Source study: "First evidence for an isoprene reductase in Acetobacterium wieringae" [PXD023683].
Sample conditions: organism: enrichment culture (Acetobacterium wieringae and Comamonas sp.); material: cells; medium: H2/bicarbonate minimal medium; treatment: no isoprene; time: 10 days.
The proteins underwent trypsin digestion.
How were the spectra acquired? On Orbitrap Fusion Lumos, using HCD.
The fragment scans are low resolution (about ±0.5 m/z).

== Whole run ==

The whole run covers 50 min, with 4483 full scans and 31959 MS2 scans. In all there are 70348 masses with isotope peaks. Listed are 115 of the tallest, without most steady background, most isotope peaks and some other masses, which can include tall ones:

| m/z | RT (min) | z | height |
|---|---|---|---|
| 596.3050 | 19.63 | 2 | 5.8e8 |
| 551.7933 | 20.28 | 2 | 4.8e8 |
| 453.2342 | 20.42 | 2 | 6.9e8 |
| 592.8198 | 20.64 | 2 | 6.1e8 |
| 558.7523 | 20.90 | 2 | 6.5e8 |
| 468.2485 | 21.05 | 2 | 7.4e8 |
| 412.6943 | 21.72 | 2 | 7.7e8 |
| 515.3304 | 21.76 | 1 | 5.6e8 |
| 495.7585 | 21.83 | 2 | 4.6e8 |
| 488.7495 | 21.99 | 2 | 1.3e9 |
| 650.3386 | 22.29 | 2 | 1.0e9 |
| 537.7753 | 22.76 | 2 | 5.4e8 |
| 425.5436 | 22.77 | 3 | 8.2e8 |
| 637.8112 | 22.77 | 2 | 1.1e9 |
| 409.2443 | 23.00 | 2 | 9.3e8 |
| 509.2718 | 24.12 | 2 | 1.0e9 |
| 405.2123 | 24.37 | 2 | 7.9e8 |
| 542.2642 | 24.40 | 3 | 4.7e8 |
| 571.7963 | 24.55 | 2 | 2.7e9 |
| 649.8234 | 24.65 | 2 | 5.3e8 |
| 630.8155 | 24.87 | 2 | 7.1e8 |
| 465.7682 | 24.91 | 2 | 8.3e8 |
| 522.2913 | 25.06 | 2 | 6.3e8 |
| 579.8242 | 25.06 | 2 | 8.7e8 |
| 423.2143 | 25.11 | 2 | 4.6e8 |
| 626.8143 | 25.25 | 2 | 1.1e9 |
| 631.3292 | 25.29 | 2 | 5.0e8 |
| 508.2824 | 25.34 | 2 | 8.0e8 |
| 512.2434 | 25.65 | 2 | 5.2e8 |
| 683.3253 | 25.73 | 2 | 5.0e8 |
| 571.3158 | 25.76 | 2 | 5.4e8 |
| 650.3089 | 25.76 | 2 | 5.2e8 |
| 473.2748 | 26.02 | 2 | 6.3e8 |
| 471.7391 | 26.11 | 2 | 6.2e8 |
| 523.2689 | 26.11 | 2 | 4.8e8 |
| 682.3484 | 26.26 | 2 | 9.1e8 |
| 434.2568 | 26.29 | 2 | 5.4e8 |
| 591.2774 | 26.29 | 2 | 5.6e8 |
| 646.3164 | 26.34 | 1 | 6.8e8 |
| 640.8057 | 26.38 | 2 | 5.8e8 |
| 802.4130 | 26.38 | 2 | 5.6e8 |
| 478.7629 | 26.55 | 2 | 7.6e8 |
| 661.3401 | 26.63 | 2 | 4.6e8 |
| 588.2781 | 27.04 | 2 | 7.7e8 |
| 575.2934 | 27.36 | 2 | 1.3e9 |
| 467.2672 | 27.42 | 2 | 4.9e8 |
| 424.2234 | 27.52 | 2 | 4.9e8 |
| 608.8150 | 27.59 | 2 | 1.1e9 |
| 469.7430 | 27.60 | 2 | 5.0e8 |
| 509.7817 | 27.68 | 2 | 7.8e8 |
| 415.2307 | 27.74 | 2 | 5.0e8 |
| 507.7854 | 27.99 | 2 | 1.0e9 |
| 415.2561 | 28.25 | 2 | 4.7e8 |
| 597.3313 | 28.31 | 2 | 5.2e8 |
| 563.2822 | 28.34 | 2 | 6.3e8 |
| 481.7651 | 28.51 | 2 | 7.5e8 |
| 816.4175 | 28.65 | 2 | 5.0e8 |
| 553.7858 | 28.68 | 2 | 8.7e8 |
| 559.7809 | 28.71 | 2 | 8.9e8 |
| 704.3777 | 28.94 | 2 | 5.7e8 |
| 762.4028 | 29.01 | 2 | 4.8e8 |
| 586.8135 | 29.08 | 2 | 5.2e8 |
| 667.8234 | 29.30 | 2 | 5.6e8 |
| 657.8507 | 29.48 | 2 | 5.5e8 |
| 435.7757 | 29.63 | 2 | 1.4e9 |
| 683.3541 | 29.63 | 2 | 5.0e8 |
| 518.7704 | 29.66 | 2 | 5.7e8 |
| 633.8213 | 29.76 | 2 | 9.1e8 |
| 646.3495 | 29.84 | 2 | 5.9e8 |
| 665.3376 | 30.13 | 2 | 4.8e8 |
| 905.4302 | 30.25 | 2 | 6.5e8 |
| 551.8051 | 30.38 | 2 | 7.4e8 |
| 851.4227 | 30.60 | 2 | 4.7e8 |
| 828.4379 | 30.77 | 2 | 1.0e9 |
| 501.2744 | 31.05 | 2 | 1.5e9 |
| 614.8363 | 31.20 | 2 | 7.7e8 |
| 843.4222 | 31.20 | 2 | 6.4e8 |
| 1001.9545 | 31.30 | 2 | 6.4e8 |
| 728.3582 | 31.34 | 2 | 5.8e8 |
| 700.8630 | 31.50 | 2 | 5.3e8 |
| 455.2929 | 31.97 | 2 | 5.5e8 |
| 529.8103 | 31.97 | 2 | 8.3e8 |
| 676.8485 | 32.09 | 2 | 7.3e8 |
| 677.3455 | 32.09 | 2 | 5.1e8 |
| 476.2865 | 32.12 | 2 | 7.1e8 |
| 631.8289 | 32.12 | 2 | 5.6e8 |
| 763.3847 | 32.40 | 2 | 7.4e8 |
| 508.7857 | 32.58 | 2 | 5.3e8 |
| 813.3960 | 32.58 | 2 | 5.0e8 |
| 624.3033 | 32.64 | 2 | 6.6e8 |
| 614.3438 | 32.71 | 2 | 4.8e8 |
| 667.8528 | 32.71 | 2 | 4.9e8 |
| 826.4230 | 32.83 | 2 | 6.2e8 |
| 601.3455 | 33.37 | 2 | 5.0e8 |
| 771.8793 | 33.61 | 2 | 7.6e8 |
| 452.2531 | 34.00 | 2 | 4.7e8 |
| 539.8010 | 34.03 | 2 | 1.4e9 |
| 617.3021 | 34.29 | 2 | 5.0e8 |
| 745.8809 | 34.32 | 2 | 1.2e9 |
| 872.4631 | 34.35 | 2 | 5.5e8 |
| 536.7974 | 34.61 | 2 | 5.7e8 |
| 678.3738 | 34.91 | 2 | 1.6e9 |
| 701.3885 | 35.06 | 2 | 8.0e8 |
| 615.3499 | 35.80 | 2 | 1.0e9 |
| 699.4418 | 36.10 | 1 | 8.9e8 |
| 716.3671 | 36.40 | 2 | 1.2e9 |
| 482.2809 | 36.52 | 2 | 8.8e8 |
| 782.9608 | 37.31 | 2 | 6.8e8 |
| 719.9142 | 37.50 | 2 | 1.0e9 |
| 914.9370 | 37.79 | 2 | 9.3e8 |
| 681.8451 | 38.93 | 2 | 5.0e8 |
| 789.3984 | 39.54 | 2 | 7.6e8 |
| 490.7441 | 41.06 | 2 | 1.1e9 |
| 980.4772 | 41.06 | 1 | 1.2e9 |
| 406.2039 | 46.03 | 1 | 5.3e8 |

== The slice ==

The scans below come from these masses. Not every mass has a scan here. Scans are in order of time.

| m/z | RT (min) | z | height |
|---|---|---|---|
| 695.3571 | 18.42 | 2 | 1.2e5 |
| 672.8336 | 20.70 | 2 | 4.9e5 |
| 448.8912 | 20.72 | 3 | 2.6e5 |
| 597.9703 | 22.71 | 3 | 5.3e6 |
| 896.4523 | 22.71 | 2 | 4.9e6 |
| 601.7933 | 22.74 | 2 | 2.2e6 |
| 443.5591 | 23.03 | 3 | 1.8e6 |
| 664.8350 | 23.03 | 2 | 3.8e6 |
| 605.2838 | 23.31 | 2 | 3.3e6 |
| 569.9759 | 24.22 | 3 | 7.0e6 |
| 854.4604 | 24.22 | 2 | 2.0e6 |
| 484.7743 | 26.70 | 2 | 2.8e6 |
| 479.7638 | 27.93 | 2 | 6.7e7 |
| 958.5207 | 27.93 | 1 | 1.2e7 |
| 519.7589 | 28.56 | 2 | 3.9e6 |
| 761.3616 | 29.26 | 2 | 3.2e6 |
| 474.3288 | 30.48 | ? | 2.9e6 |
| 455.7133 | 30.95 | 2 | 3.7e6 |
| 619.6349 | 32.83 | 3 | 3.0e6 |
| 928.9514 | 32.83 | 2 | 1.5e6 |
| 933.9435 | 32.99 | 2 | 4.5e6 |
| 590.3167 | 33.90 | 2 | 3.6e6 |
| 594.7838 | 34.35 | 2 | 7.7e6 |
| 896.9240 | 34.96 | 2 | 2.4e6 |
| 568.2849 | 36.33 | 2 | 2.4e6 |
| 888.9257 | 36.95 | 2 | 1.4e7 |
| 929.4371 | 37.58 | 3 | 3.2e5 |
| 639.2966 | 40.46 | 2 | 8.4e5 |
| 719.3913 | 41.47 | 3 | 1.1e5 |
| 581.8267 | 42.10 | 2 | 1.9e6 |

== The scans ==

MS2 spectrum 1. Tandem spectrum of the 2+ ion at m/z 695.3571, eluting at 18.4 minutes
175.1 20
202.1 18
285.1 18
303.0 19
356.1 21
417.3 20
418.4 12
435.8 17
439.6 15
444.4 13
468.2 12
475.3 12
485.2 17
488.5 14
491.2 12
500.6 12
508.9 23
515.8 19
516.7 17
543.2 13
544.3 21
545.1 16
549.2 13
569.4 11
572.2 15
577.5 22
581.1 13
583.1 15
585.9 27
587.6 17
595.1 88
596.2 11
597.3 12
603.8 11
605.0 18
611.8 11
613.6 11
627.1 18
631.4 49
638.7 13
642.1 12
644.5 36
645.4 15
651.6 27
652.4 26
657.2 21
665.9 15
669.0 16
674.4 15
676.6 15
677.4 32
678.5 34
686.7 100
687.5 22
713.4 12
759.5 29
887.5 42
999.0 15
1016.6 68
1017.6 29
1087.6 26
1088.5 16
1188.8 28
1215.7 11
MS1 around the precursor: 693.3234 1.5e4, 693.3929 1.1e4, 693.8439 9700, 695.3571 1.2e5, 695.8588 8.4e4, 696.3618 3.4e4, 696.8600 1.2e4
Peak annotations: 175.1 [y1 +R], 417.3 [y3 +NK], 644.5 [y5 +KV], 759.5 [y6 +D], 887.5 [y7 +Q], 444.4 [y7^2], 1016.6 [y8 +E], 508.9 [y8^2], 1188.8 [y10 +TA], 595.1 [y10^2], 202.1 [b2 +SN], 631.4 [b6], 1215.7 [b11], 285.1 [b3-18], 356.1 [b4-18], 485.2 [b5-18], 475.3 [a5], 544.3 [y9^2 or b10^2], 1087.6 [b10 or y9], 686.7 [prec-18^2], 645.4 [y5 13C], 1017.6 [y8 13C]
Candidates:
  SNTAEQDKVNKR (near certain, 99%)

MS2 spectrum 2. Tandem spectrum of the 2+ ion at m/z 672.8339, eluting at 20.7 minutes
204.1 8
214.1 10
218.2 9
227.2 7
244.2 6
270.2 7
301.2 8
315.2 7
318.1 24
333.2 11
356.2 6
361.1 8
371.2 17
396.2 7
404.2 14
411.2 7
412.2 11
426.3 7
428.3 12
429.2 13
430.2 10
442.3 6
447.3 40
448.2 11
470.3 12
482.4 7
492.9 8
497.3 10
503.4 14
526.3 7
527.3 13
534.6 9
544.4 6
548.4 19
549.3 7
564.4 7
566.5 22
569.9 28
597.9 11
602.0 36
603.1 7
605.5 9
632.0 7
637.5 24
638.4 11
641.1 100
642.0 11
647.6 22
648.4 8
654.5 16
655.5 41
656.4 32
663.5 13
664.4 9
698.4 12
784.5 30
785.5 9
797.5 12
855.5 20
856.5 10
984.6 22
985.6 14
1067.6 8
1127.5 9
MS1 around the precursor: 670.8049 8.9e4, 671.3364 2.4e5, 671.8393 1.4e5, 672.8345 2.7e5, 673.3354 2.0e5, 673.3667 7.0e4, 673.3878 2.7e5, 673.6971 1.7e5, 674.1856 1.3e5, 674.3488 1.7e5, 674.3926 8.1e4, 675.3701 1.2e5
Peak annotations: 218.2 [y2 +AK], 447.3 [y4 +TQ], 548.4 [y5 +T], 647.6 [y6 +V], 784.5 [y7 +H], 855.5 [y8 +A], 428.3 [y8^2], 984.6 [y9 +E], 492.9 [y9^2], 566.5 [y10^2 +M(ox)], 602.0 [y11^2 +A], 637.5 [y12^2 +A], 214.1 [b3 +AAA], 361.1 [b4 +M(ox)], 698.4 [b7 +EAH], 797.5 [b8 +V], 1127.5 [b11 +TTQ], 564.4 [b11^2], 333.2 [a4], 448.2 [y4 13C], 549.3 [y5 13C], 648.4 [y6 13C], 785.5 [y7 13C], 856.5 [y8 13C], 985.6 [y9 13C]
Candidates:
  AAAM(ox)EAHVTTQAK (near certain, 99%)

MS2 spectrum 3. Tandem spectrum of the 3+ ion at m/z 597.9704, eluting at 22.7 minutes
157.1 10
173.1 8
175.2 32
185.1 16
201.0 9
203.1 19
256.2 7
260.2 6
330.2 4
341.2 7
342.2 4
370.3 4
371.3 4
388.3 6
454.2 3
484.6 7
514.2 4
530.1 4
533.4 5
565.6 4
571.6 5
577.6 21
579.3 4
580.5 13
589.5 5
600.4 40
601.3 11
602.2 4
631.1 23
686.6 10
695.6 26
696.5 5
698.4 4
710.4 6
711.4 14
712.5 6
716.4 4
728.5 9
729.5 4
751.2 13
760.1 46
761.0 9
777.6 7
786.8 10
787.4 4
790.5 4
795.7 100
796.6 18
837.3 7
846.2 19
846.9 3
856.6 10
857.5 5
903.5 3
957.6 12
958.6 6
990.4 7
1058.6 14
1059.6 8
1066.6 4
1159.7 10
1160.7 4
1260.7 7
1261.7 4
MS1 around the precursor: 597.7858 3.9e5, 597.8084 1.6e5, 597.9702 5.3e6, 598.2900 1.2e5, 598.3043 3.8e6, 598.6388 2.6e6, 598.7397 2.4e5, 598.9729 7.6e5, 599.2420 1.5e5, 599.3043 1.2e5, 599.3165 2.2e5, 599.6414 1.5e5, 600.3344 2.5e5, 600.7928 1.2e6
Peak annotations: 260.2 [y2 +IK], 388.3 [y3 +Q], 600.4 [y5 +PD], 728.5 [y6 +Q], 856.6 [y7 +K], 957.6 [y8 +T], 1058.6 [y9 +T], 1159.7 [y10 +T], 580.5 [y10^2], 1260.7 [y11 +T], 631.1 [y11^2], 695.6 [y12^2 +E], 760.1 [y13^2 +E], 795.7 [y14^2 +A], 846.2 [y15^2 +T], 203.1 [b2 +TT], 370.3 [y3-18], 710.4 [y6-18], 711.4 [y6-17], 686.6 [y12-18^2], 185.1 [b2-18], 256.2 [b3-18], 514.2 [b5-18], 716.4 [b7-18], 175.2 [a2], 601.3 [y5 13C], 712.5 [y6-17 13C], 729.5 [y6 13C], 857.5 [y7 13C], 958.6 [y8 13C], 1059.6 [y9 13C], 1160.7 [y10 13C], 1261.7 [y11 13C]
Candidates:
  TTAEETTTTKQPDQIK (near certain, 99%)

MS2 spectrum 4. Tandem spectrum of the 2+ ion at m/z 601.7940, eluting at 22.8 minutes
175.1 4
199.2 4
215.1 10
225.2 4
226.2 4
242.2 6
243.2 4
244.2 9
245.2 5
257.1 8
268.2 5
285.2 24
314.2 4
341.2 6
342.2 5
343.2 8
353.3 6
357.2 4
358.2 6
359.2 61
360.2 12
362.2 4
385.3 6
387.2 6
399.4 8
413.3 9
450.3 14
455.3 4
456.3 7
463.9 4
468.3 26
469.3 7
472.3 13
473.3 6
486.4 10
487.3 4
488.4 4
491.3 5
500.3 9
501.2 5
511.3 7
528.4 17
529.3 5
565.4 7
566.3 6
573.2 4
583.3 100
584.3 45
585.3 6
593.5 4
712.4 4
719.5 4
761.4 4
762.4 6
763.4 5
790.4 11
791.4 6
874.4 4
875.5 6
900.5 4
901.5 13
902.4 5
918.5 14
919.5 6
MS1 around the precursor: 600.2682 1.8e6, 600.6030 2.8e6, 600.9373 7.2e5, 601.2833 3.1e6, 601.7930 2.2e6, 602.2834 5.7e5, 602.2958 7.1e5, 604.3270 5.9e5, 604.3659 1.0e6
Peak annotations: none made
Candidates: no confident match

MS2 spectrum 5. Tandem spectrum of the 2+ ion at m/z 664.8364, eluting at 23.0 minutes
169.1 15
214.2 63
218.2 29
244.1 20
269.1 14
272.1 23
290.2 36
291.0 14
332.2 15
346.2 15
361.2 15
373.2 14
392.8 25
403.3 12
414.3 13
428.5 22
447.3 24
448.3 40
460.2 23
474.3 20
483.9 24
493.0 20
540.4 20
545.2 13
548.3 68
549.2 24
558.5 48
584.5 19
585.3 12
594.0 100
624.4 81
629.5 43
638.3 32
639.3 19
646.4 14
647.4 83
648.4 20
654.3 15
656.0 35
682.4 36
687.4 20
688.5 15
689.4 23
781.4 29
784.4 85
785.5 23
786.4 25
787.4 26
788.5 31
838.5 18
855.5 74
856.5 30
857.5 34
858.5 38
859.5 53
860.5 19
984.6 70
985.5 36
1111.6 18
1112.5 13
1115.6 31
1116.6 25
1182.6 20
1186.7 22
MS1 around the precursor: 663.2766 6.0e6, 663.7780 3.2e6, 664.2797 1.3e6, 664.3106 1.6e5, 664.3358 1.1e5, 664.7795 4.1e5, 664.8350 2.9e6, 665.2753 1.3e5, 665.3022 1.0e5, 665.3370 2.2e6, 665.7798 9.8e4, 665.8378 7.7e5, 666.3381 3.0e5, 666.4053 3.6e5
Compared with scan 2, the neutral mass is about 15.99 Da lighter. Recurring here: that scan's y4, y5, y6, y7, y8, y8^2, y9 and y9^2. Moved by the same mass, divided by the ion's charge: scan 2's b7 to 682.4, b8 to 781.4, b11 to 1111.6, y10^2 to 558.5, y11^2 to 594.0.
Peak annotations: 218.2 [y2 +AK], 346.2 [y3 +Q], 447.3 [y4 +T], 548.3 [y5 +T], 647.4 [y6 +V], 784.4 [y7 +H], 392.8 [y7^2], 855.5 [y8 +A], 428.5 [y8^2], 984.6 [y9 +E], 493.0 [y9^2], 1115.6 [y10 +M], 558.5 [y10^2], 1186.7 [y11 +A], 594.0 [y11^2], 629.5 [y12^2 +A], 214.2 [b3 +AAA], 474.3 [b5 +ME], 545.2 [b6 +A], 682.4 [b7 +H], 781.4 [b8 +V], 1111.6 [b11 +TTQ], 1182.6 [b12 +A], 838.5 [y8-17], 656.0 [prec-18^2], 549.2 [y5 13C], 648.4 [y6 13C], 785.5 [y7 13C], 856.5 [y8 13C], 985.5 [y9 13C], 1112.5 [b11 13C], 1116.6 [y10 13C]
Candidates:
  AAAMEAHVTTQAK (near certain, 99%)

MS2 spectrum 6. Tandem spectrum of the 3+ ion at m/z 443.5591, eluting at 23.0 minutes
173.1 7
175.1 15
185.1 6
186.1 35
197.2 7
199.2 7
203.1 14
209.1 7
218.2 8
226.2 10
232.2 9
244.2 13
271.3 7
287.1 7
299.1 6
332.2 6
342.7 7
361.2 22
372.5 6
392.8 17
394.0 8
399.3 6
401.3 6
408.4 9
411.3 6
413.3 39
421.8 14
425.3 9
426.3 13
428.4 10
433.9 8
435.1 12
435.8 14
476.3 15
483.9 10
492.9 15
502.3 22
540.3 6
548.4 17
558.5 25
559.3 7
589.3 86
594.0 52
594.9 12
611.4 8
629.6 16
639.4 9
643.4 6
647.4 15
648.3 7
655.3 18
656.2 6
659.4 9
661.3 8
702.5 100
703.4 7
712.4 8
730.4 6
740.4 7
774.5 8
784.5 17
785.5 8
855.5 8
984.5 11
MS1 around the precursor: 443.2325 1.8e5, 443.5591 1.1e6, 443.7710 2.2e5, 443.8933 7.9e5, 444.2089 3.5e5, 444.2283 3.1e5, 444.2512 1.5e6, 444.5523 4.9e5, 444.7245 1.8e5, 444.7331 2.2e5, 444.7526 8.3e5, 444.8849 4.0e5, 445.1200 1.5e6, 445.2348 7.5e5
The same neutral mass as scan 5, at another charge and at about the same time. Shared peaks include scan 5's y7, y7^2, y8, y8^2, y9, y10^2, y11^2 and y12^2.
Peak annotations: 218.2 [y2 +AK], 548.4 [y5 +TTQ], 647.4 [y6 +V], 784.5 [y7 +H], 392.8 [y7^2], 855.5 [y8 +A], 428.4 [y8^2], 984.5 [y9 +E], 558.5 [y10^2 +M], 594.0 [y11^2 +A], 629.6 [y12^2 +A], 186.1 [a3], 648.3 [y6 13C], 785.5 [y7 13C]
Candidates:
  AAAMEAHVTTQAK (near certain, 99%)

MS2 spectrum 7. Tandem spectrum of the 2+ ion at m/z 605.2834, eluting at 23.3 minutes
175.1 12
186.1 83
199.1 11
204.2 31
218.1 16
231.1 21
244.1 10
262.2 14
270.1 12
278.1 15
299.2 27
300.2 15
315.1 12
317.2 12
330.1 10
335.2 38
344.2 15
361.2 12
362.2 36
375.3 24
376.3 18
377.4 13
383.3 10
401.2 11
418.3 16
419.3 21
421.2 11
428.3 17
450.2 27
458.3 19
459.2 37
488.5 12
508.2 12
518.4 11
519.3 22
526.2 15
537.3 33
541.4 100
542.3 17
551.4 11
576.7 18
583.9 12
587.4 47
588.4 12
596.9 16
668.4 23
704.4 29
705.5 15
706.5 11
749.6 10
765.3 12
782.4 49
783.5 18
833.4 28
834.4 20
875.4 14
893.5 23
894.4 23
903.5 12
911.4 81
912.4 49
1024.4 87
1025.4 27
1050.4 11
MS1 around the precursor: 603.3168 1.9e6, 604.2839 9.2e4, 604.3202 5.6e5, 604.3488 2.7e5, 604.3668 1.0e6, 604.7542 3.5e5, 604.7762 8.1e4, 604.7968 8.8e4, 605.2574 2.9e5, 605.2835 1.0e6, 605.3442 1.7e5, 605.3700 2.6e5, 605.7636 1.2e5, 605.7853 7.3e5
Peak annotations: 278.1 [y2 +MK], 335.2 [y3 +G], 450.2 [y4 +N(deam)], 537.3 [y5 +S], 668.4 [y6 +M], 782.4 [y7 +N], 911.4 [y8 +E], 1024.4 [y9 +I], 186.1 [b2 +GK], 299.2 [b3 +I], 428.3 [b4 +E], 875.4 [b8], 317.2 [y3-18], 519.3 [y5-18], 765.3 [y7-17], 783.5 [y7 13C], 912.4 [y8 13C], 1025.4 [y9 13C]
Candidates:
  GKIENMSN(deam)GMK (near certain, 99%)

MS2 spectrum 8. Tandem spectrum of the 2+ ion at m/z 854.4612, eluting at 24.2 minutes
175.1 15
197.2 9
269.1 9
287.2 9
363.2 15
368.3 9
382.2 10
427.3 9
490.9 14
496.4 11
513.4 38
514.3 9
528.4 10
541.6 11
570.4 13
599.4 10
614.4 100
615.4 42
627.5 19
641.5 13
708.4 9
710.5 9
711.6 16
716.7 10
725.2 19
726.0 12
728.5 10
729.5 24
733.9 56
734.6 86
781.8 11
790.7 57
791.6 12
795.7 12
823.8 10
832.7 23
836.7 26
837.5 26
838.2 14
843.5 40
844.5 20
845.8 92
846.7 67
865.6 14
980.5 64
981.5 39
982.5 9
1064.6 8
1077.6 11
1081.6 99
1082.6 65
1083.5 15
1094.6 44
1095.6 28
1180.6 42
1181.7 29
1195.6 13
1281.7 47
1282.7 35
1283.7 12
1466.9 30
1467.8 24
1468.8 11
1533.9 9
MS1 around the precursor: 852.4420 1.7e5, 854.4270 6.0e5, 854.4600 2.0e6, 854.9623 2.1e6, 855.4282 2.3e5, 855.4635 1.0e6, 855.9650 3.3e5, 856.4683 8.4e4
Peak annotations: 175.1 [y1 +R], 513.4 [y4 +PQI], 614.4 [y5 +T], 729.5 [y6 +D], 843.5 [y7 +N], 980.5 [y8 +H], 490.9 [y8^2], 1081.6 [y9 +T], 541.6 [y9^2], 1180.6 [y10 +V], 1281.7 [y11 +T], 641.5 [y11^2], 1466.9 [y13 +GQ], 733.9 [y13^2], 790.7 [y14^2 +I], 427.3 [b4], 528.4 [b5 +T], 627.5 [b6 +V], 728.5 [b7 +T], 865.6 [b8 +H], 1094.6 [b10 +ND], 1195.6 [b11 +T], 1533.9 [b14 +PQI], 496.4 [y4-17], 1064.6 [y9-17], 710.5 [b7-18], 1077.6 [b10-17], 599.4 [a6], 845.8 [prec-18^2], 514.3 [y4 13C], 615.4 [y5 13C], 844.5 [y7 13C], 981.5 [y8 13C], 1082.6 [y9 13C], 1095.6 [b10 13C], 1181.7 [y10 13C], 1282.7 [y11 13C], 1467.8 [y13 13C]
Candidates:
  KIGQTVTHNDTPQIR (near certain, 99%)

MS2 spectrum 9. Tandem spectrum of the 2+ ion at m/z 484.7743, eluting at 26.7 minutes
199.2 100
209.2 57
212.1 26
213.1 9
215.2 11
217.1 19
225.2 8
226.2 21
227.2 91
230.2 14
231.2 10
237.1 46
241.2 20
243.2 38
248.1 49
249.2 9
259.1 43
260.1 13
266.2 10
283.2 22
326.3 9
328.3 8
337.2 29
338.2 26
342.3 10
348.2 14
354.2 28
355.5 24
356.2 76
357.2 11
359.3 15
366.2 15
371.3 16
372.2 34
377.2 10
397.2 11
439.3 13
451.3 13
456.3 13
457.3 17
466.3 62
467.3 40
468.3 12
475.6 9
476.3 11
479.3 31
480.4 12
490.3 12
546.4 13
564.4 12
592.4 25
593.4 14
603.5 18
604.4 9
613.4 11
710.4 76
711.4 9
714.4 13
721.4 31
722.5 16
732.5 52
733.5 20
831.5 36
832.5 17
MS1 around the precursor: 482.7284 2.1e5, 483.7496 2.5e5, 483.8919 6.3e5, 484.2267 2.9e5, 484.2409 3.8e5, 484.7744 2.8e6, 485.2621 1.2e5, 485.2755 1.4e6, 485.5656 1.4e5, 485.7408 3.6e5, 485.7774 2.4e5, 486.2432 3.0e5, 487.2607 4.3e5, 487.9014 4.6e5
Peak annotations: 248.1 [y2 +TK], 377.2 [y3 +E], 490.3 [y4 +L], 603.5 [y5 +L], 732.5 [y6 +E], 831.5 [y7 +V], 237.1 [b2 +HV], 366.2 [b3 +E], 479.3 [b4 +L], 592.4 [b5 +L], 721.4 [b6 +E], 230.2 [y2-18], 359.3 [y3-18], 714.4 [y6-18], 348.2 [b3-18], 209.2 [a2], 480.4 [b4 13C], 604.4 [y5 13C], 722.5 [b6 13C], 733.5 [y6 13C], 832.5 [y7 13C]
Candidates:
  HVELLETK (near certain, 99%)

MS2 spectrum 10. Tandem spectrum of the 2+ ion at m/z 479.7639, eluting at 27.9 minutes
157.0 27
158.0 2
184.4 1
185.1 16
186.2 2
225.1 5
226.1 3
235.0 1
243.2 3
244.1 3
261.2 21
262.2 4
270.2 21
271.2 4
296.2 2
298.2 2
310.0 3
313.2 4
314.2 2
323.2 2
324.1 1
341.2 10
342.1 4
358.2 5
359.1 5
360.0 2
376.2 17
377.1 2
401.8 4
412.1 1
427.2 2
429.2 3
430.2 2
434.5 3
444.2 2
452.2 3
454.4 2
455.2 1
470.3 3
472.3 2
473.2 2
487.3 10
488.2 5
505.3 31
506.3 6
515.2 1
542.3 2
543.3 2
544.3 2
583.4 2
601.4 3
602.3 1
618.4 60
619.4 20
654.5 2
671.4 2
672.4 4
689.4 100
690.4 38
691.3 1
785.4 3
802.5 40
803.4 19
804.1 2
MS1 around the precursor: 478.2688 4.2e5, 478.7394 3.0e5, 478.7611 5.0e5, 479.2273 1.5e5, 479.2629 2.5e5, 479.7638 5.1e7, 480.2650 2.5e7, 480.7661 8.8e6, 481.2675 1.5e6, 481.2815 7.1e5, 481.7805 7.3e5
Peak annotations: 261.2 [y2 +NK], 376.2 [y3 +D], 505.3 [y4 +E], 618.4 [y5 +I], 689.4 [y6 +A], 802.5 [y7 +I], 401.8 [y7^2], 157.0 [b2 +GV], 270.2 [b3 +I], 341.2 [b4 +A], 454.4 [b5 +I], 583.4 [b6 +E], 243.2 [y2-18], 358.2 [y3-18], 359.1 [y3-17], 487.3 [y4-18], 601.4 [y5-17], 671.4 [y6-18], 672.4 [y6-17], 785.4 [y7-17], 313.2 [a4], 377.1 [y3 13C], 506.3 [y4 13C], 602.3 [y5-17 13C], 619.4 [y5 13C], 690.4 [y6 13C], 803.4 [y7 13C]
Candidates:
  GVIAIEDNK (near certain, 99%)

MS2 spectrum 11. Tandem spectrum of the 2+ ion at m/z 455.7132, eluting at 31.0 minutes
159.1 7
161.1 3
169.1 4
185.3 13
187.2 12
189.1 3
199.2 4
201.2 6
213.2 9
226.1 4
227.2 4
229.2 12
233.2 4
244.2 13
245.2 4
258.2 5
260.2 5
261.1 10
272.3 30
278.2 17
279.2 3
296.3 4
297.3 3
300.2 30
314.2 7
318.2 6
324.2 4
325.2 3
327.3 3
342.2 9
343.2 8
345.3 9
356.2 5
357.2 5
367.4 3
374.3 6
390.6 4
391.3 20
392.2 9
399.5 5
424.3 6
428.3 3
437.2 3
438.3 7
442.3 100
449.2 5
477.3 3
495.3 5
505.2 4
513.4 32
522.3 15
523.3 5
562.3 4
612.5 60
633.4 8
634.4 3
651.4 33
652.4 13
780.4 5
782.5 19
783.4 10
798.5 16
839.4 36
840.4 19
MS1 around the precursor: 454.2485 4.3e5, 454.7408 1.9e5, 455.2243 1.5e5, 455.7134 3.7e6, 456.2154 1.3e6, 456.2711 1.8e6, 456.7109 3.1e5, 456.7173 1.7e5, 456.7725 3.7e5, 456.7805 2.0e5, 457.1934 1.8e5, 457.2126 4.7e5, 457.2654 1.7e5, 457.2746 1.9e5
Peak annotations: 278.2 [y2 +MK], 391.3 [y3 +I], 522.3 [y4 +M], 651.4 [y5 +E], 782.5 [y6 +M], 839.4 [y7 +G], 261.1 [y2-17], 374.3 [y3-17], 633.4 [b6 or y5-18], 523.3 [y4 13C], 652.4 [y5 13C], 783.4 [y6 13C], 840.4 [y7 13C]
Candidates:
  AGMEMIMK (near certain, 99%)

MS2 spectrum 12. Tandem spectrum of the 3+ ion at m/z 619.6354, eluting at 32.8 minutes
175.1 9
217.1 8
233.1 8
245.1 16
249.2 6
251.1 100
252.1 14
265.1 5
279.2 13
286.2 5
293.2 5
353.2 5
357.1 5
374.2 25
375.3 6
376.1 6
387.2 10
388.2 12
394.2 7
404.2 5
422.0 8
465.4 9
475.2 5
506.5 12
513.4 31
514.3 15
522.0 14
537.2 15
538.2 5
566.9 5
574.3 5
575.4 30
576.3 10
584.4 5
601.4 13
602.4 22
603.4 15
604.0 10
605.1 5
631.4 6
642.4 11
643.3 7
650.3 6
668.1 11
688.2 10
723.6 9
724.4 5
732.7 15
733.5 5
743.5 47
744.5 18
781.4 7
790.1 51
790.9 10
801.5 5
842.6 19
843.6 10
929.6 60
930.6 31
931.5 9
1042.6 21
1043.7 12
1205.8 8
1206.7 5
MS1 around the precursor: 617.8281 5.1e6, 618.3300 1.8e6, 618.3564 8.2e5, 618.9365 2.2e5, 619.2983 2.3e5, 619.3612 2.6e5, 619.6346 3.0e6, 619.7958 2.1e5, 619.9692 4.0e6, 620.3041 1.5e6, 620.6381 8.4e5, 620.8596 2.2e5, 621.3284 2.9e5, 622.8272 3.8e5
Peak annotations: 513.4 [y4], 642.4 [y5 +E], 743.5 [y6 +T], 842.6 [y7 +V], 422.0 [y7^2], 929.6 [y8 +S], 465.4 [y8^2], 1042.6 [y9 +L], 522.0 [y9^2], 1205.8 [y10 +Y], 668.1 [y11^2 +E], 732.7 [y12^2 +E], 790.1 [y13^2 +D], 279.2 [b2 +DY], 394.2 [b3 +D], 286.2 [y2-17], 723.6 [y12-18^2], 251.1 [a2], 744.5 [y6 13C], 843.6 [y7 13C], 930.6 [y8 13C], 1043.7 [y9 13C], 1206.7 [y10 13C]
Candidates:
  DYDEEYLSVTEPIRK (near certain, 99%)

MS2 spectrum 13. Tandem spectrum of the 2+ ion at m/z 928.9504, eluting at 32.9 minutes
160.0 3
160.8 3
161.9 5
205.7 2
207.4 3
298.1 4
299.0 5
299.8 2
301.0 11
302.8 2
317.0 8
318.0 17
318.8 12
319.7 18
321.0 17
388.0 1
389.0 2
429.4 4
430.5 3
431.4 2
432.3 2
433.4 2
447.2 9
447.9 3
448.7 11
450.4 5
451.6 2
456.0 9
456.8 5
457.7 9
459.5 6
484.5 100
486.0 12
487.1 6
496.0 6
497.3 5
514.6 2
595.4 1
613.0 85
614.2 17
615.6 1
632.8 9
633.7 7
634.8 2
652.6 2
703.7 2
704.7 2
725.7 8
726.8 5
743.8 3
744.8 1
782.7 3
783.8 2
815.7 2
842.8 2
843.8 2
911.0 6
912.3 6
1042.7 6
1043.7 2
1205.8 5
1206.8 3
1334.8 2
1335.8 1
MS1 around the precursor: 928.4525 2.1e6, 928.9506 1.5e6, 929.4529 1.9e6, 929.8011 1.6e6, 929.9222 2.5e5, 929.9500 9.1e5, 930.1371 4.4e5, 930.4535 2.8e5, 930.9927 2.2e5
Peak annotations: 1042.7 [y9], 1205.8 [y10 +Y], 1334.8 [y11 +E], 1043.7 [y9 13C], 1206.8 [y10 13C], 1335.8 [y11 13C]
Candidates:
  DYDEEYLSVTEPIRK (very likely, 90%)

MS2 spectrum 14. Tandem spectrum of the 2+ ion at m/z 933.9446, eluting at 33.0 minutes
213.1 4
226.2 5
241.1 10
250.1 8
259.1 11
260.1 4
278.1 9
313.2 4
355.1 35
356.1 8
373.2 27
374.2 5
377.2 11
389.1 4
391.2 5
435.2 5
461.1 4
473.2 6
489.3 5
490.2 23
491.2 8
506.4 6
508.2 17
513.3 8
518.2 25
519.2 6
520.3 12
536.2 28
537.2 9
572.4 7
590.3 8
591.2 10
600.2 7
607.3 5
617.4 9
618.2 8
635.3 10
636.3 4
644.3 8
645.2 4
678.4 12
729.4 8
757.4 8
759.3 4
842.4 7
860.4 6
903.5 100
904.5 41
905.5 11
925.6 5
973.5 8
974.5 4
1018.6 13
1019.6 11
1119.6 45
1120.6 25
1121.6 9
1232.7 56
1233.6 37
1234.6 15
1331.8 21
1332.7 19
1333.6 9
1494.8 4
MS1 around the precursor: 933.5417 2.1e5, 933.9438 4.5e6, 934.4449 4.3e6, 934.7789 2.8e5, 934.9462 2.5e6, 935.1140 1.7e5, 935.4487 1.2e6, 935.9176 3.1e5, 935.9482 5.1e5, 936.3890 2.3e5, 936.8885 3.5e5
Peak annotations: 391.2 [y3 +MIK], 520.3 [y4 +E], 591.2 [y5 +A], 678.4 [y6 +S], 903.5 [y8 +PQ], 1018.6 [y9 +D], 1119.6 [y10 +T], 1232.7 [y11 +I], 1331.8 [y12 +V], 1494.8 [y13 +Y], 259.1 [b2 +EE], 373.2 [b3 +N], 536.2 [b4 +Y], 635.3 [b5 +V], 860.4 [y15-18^2], 241.1 [b2-18], 355.1 [b3-18], 518.2 [b4-18], 508.2 [a4], 607.3 [a5], 537.2 [b4 13C], 636.3 [b5 13C], 904.5 [y8 13C], 1019.6 [y9 13C], 1120.6 [y10 13C], 1233.6 [y11 13C], 1332.7 [y12 13C]
Candidates:
  EENYVITDPQSAEMIK (near certain, 99%)

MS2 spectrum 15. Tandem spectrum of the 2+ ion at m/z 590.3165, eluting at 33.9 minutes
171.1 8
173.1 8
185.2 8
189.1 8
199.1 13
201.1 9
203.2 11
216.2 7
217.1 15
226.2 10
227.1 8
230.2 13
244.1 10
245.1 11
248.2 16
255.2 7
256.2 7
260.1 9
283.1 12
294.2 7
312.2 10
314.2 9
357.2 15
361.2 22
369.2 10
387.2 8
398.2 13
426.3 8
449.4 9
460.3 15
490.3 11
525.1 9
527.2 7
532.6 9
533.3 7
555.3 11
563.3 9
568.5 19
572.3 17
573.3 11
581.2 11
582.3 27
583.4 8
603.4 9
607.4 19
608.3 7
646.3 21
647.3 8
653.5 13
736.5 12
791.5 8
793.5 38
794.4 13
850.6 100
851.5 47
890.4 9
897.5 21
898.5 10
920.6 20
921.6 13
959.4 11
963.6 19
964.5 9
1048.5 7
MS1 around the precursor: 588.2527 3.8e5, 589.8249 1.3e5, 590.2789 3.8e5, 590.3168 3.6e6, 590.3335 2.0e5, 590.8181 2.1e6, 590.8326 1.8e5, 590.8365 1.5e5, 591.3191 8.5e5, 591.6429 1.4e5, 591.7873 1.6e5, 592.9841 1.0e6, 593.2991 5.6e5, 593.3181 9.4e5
Peak annotations: 248.2 [y2 +TK], 361.2 [y3 +L], 460.3 [y4 +V], 607.4 [y5 +F], 736.5 [y6 +E], 793.5 [y7 +G], 850.6 [y8 +G], 963.6 [y9 +L], 217.1 [b2 +ES], 387.2 [b4 +LG], 230.2 [y2-18], 199.1 [b2-18], 312.2 [b3-18], 369.2 [b4-18], 426.3 [b5-18], 555.3 [b6-18], 189.1 [a2], 608.3 [y5 13C], 794.4 [y7 13C], 851.5 [y8 13C], 964.5 [y9 13C]
Candidates:
  ESLGGEFVLTK (near certain, 99%)

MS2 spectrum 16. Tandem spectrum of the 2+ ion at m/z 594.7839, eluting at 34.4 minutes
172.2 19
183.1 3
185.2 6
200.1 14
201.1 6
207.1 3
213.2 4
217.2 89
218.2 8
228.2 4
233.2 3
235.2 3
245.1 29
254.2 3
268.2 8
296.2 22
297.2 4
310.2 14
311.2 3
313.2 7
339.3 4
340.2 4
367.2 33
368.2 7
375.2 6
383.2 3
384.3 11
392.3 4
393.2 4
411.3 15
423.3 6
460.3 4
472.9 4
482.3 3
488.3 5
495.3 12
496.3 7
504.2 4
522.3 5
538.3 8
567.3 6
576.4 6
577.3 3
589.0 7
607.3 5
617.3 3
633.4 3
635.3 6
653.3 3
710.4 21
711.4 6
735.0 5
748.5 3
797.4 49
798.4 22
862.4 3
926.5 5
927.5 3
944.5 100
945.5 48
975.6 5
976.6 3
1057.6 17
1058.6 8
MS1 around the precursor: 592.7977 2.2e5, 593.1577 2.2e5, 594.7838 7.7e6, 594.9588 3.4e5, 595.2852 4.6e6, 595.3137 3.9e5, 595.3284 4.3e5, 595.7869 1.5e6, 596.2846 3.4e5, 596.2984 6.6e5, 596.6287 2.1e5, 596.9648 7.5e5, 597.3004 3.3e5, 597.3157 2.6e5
Peak annotations: 310.2 [y2 +YK], 423.3 [y3 +I], 538.3 [y4 +D], 653.3 [y5 +D], 710.4 [y6 +G], 797.4 [y7 +S], 944.5 [y8 +F], 1057.6 [y9 +L], 245.1 [b2 +ML], 392.3 [b3 +F], 635.3 [y5-18], 926.5 [y8-18], 217.2 [a2], 711.4 [y6 13C], 798.4 [y7 13C], 945.5 [y8 13C], 1058.6 [y9 13C]
Candidates:
  MLFSGDDIYK (near certain, 99%)

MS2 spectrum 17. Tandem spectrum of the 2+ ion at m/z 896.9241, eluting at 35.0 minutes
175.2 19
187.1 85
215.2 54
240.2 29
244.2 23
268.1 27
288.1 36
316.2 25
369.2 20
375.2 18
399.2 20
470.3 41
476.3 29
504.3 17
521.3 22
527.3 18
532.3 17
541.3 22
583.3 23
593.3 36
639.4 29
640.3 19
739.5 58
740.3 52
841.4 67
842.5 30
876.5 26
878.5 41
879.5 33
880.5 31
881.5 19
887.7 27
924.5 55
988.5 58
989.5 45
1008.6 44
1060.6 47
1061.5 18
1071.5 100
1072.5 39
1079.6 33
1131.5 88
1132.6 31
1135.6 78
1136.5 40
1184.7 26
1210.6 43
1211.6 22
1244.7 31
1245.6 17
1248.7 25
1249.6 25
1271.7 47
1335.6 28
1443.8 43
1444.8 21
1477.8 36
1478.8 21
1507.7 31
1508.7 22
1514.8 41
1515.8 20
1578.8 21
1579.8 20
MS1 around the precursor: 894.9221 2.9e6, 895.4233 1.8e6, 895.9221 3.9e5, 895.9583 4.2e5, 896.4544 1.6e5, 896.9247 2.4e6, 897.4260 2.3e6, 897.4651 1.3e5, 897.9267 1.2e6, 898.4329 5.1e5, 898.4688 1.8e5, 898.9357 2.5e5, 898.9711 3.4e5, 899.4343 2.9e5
Peak annotations: 175.2 [y1 +R], 375.2 [y3 +AE], 476.3 [y4 +T], 639.4 [y5 +Y], 841.4 [y7 +TT], 988.5 [y8 +M(ox)], 1135.6 [y9 +F], 1248.7 [y10 +L], 1335.6 [y11 +S], 1507.7 [y13 +GD], 1578.8 [y14 +A], 215.2 [b2 +TL], 268.1 [b3-18], 527.3 [b6-18], 187.1 [a2], 842.5 [y7 13C], 989.5 [y8 13C], 1136.5 [y9 13C], 1508.7 [y13 13C], 1579.8 [y14 13C]
Candidates:
  TLAGDSLFM(ox)TTYTAER (near certain, 99%)

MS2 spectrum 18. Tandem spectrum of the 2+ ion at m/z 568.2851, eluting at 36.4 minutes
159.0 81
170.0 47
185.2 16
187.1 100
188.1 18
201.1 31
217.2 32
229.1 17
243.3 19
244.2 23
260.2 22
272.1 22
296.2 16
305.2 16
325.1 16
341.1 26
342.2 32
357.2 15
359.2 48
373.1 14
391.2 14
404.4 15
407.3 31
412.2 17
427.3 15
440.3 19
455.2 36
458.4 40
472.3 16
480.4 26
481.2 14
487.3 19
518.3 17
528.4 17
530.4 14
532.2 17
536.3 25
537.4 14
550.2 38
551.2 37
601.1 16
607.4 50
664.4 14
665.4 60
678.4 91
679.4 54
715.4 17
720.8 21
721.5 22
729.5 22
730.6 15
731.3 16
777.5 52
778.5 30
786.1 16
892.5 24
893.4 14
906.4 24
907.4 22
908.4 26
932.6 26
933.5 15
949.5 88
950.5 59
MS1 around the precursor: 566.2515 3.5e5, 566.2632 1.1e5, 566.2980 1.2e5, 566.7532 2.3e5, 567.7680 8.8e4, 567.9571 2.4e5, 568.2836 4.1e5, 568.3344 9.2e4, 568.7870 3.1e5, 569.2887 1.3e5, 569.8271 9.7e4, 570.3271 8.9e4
Peak annotations: 260.2 [y2 +LK], 407.3 [y3 +F], 536.3 [y4 +E], 607.4 [y5 +A], 678.4 [y6 +A], 777.5 [y7 +V], 892.5 [y8 +D], 949.5 [y9 +G], 187.1 [b2 +DA], 244.2 [b3 +G], 359.2 [b4 +D], 518.3 [y4-18], 341.1 [b4-18], 440.3 [b5-18], 159.0 [a2], 778.5 [y7 13C], 893.4 [y8 13C], 950.5 [y9 13C]
Candidates:
  DAGDVAAEFLK (near certain, 99%)

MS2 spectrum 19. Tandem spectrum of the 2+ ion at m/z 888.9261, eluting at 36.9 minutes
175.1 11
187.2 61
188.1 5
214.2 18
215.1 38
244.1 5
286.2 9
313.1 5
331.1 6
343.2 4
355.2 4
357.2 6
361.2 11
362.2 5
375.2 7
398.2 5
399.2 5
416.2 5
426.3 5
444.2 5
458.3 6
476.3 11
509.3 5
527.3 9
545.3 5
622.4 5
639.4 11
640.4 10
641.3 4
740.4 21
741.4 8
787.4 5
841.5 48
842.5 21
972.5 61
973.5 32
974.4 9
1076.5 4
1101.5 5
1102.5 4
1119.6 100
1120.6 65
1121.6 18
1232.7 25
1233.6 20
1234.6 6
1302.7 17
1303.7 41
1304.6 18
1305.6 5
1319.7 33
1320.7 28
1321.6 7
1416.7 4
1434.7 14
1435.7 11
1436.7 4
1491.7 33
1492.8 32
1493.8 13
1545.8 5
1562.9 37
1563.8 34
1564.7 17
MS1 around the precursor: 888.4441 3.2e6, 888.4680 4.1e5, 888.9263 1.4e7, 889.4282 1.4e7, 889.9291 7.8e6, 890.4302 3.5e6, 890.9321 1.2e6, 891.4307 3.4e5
Relative to scan 17, the neutral mass is about 16.00 Da lighter. The peaks in common include scan 17's b2, y1, y3, y4, y5 and y7. Shifted by that mass: that scan's y8 to 972.5, y9 to 1119.6, y10 to 1232.7, y11 to 1319.7, y13 to 1491.7.
Peak annotations: 175.1 [y1 +R], 375.2 [y3 +AE], 476.3 [y4 +T], 639.4 [y5 +Y], 740.4 [y6 +T], 841.5 [y7 +T], 972.5 [y8 +M], 1119.6 [y9 +F], 1232.7 [y10 +L], 1319.7 [y11 +S], 1434.7 [y12 +D], 1491.7 [y13 +G], 1562.9 [y14 +A], 215.1 [b2 +TL], 286.2 [b3 +A], 343.2 [b4 +G], 545.3 [b6 +DS], 357.2 [y3-18], 622.4 [y5-17], 1101.5 [y9-18], 1302.7 [y11-17], 1416.7 [y12-18], 1545.8 [y14-17], 527.3 [b6-18], 787.4 [b8-18], 187.2 [a2], 741.4 [y6 13C], 842.5 [y7 13C], 973.5 [y8 13C], 1120.6 [y9 13C], 1233.6 [y10 13C], 1320.7 [y11 13C], 1435.7 [y12 13C], 1492.8 [y13 13C], 1563.8 [y14 13C]
Candidates:
  TLAGDSLFMTTYTAER (near certain, 99%)

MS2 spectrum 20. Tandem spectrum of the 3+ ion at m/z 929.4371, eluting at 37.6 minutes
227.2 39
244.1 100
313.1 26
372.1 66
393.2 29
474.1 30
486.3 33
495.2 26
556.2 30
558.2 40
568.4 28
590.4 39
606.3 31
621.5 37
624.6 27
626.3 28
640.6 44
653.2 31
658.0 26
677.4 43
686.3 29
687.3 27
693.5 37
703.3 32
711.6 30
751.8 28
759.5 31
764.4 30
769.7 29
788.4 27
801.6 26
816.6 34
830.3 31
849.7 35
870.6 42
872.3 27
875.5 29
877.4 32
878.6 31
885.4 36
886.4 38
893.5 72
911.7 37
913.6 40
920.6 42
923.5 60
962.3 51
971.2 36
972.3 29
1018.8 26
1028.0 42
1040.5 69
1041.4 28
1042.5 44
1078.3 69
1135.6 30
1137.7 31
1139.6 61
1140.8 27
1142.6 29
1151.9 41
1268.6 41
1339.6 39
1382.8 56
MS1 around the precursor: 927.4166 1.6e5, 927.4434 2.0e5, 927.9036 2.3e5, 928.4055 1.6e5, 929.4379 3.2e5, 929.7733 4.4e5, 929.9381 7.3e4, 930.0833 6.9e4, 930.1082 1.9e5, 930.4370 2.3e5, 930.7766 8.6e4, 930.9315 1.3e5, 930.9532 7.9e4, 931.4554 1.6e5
Peak annotations: 590.4 [y5], 677.4 [y6 +S], 1339.6 [y12], 769.7 [y14^2 +AK], 913.6 [y17^2 +GDD], 971.2 [y18^2 +D], 1078.3 [y20^2 +TI], 1151.9 [y21^2 +F], 244.1 [b2 +DQ], 372.1 [b3 +Q], 1142.6 [y21-18^2], 923.5 [prec-18^3]
Candidates:
  DQQIFTIDGDDAKDFDDAVSLTQTK (very likely, 95%)

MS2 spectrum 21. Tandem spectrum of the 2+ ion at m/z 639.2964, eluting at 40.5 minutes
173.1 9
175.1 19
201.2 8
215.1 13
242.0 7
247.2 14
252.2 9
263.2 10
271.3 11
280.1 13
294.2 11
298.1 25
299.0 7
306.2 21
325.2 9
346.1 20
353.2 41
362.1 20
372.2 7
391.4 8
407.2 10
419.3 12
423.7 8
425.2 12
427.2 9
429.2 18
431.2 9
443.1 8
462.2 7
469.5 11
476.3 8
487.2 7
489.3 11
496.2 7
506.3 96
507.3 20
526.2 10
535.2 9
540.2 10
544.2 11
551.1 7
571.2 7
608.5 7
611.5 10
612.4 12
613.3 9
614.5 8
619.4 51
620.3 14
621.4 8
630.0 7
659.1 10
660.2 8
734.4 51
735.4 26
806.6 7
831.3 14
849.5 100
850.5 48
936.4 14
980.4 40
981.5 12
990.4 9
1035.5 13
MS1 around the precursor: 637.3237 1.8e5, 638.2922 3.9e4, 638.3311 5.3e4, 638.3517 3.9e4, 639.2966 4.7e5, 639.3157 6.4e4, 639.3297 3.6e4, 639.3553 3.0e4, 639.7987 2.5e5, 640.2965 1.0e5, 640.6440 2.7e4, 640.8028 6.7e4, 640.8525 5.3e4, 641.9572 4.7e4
Peak annotations: 175.1 [y1 +R], 306.2 [y2 +M], 419.3 [y3 +L], 506.3 [y4 +S], 619.4 [y5 +I], 734.4 [y6 +D], 849.5 [y7 +D], 980.4 [y8 +M], 298.1 [b3 +(pyro)-QSV], 429.2 [b4 +M], 544.2 [b5 +D], 659.1 [b6 +D], 489.3 [y4-17], 280.1 [b3-18], 526.2 [b5-18], 831.3 [a8 or y7-18], 507.3 [y4 13C], 620.3 [y5 13C], 735.4 [y6 13C], 850.5 [y7 13C], 981.5 [y8 13C]
Candidates:
  (pyro)-QSVMDDISLMR (near certain, 99%)

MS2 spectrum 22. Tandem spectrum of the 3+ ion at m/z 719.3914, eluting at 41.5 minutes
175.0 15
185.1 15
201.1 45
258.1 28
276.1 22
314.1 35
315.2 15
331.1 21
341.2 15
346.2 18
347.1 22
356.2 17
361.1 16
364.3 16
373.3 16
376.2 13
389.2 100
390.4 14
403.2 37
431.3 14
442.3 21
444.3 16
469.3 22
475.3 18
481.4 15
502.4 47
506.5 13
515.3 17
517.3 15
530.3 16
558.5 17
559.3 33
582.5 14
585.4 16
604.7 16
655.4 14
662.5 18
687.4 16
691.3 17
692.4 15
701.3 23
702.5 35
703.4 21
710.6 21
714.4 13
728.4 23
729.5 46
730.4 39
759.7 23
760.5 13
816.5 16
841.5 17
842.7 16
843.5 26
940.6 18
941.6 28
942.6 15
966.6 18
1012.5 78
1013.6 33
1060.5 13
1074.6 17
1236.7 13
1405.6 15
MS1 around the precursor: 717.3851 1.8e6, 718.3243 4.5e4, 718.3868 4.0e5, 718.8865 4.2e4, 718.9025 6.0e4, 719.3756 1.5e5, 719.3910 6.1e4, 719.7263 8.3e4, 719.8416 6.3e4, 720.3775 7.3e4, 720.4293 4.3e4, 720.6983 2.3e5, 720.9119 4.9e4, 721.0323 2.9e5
Peak annotations: 175.0 [y1 +R], 276.1 [y2 +T], 481.4 [y8^2], 559.3 [y9^2 +R], 585.4 [y14^3], 604.7 [y15^3 +G], 941.6 [y16^2 +A], 201.1 [b5^2], 1405.6 [b13], 258.1 [y2-18], 373.3 [a5 or y9^3]
Candidates:
  KSGAGQYFTPRVLINVM(ox)TR picked at isotope +2 (likely, 70%)
  NLREEGRSLADAINVGALTR picked at isotope +1 (long shot, 10%)
More than one sequence is compatible with the scan.

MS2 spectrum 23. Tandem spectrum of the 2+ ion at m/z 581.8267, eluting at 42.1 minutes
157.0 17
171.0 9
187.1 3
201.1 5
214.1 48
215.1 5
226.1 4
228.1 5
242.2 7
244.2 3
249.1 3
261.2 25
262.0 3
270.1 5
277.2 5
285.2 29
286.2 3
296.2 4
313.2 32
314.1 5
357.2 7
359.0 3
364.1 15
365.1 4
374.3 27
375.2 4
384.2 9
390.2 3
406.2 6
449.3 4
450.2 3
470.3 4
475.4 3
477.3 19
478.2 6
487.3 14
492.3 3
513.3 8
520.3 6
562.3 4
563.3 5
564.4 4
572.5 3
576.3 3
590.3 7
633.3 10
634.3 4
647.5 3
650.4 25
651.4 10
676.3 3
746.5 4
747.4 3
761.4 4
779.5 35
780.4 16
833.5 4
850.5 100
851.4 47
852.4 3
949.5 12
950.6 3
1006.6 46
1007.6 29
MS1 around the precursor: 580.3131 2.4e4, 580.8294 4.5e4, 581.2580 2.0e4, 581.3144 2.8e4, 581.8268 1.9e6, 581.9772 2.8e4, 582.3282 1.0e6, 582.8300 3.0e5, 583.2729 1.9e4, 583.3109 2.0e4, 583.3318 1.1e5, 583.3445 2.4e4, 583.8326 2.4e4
Peak annotations: 261.2 [y2 +NK], 374.3 [y3 +I], 487.3 [y4 +I], 650.4 [y5 +Y], 779.5 [y6 +E], 390.2 [y6^2], 850.5 [y7 +A], 949.5 [y8 +V], 475.4 [y8^2], 1006.6 [y9 +G], 157.0 [b1 +(carb)-L], 214.1 [b2 +G], 313.2 [b3 +V], 384.2 [b4 +A], 513.3 [b5 +E], 676.3 [b6 +Y], 244.2 [y2-17], 357.2 [y3-17], 470.3 [y4-17], 633.3 [y5-17], 833.5 [y7-17], 285.2 [a3], 375.2 [y3 13C], 634.3 [y5-17 13C], 651.4 [y5 13C], 780.4 [y6 13C], 851.4 [y7 13C], 950.6 [y8 13C], 1007.6 [y9 13C]
Candidates:
  (carb)-LGVAEYIINK (very likely, 85%)

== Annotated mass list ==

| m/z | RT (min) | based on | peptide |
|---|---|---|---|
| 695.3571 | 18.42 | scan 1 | SNTAEQDKVNKR |
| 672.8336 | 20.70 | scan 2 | AAAM(ox)EAHVTTQAK |
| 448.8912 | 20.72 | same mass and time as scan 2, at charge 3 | AAAM(ox)EAHVTTQAK |
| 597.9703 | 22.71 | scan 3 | TTAEETTTTKQPDQIK |
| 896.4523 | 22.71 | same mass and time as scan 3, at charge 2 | TTAEETTTTKQPDQIK |
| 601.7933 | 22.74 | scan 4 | unassigned |
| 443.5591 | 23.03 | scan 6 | AAAMEAHVTTQAK |
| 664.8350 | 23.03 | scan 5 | AAAMEAHVTTQAK |
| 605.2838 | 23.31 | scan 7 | GKIENMSN(deam)GMK |
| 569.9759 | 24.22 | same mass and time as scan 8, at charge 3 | KIGQTVTHNDTPQIR |
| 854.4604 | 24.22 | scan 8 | KIGQTVTHNDTPQIR |
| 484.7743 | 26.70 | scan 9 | HVELLETK |
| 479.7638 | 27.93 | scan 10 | GVIAIEDNK |
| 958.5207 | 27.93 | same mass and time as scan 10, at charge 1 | GVIAIEDNK |
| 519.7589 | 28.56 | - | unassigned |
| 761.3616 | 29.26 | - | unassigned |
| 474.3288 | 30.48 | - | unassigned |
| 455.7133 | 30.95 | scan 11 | AGMEMIMK |
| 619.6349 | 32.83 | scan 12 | DYDEEYLSVTEPIRK |
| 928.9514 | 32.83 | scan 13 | DYDEEYLSVTEPIRK |
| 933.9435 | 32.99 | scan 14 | EENYVITDPQSAEMIK |
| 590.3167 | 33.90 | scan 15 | ESLGGEFVLTK |
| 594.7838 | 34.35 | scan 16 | MLFSGDDIYK |
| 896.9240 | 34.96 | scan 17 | TLAGDSLFM(ox)TTYTAER |
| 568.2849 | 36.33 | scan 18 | DAGDVAAEFLK |
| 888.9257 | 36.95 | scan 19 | TLAGDSLFMTTYTAER |
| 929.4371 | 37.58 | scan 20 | DQQIFTIDGDDAKDFDDAVSLTQTK |
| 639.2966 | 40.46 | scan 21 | (pyro)-QSVMDDISLMR |
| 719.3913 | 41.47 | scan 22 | KSGAGQYFTPRVLINVM(ox)TR picked at isotope +2 (uncertain) |
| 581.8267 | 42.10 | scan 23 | (carb)-LGVAEYIINK |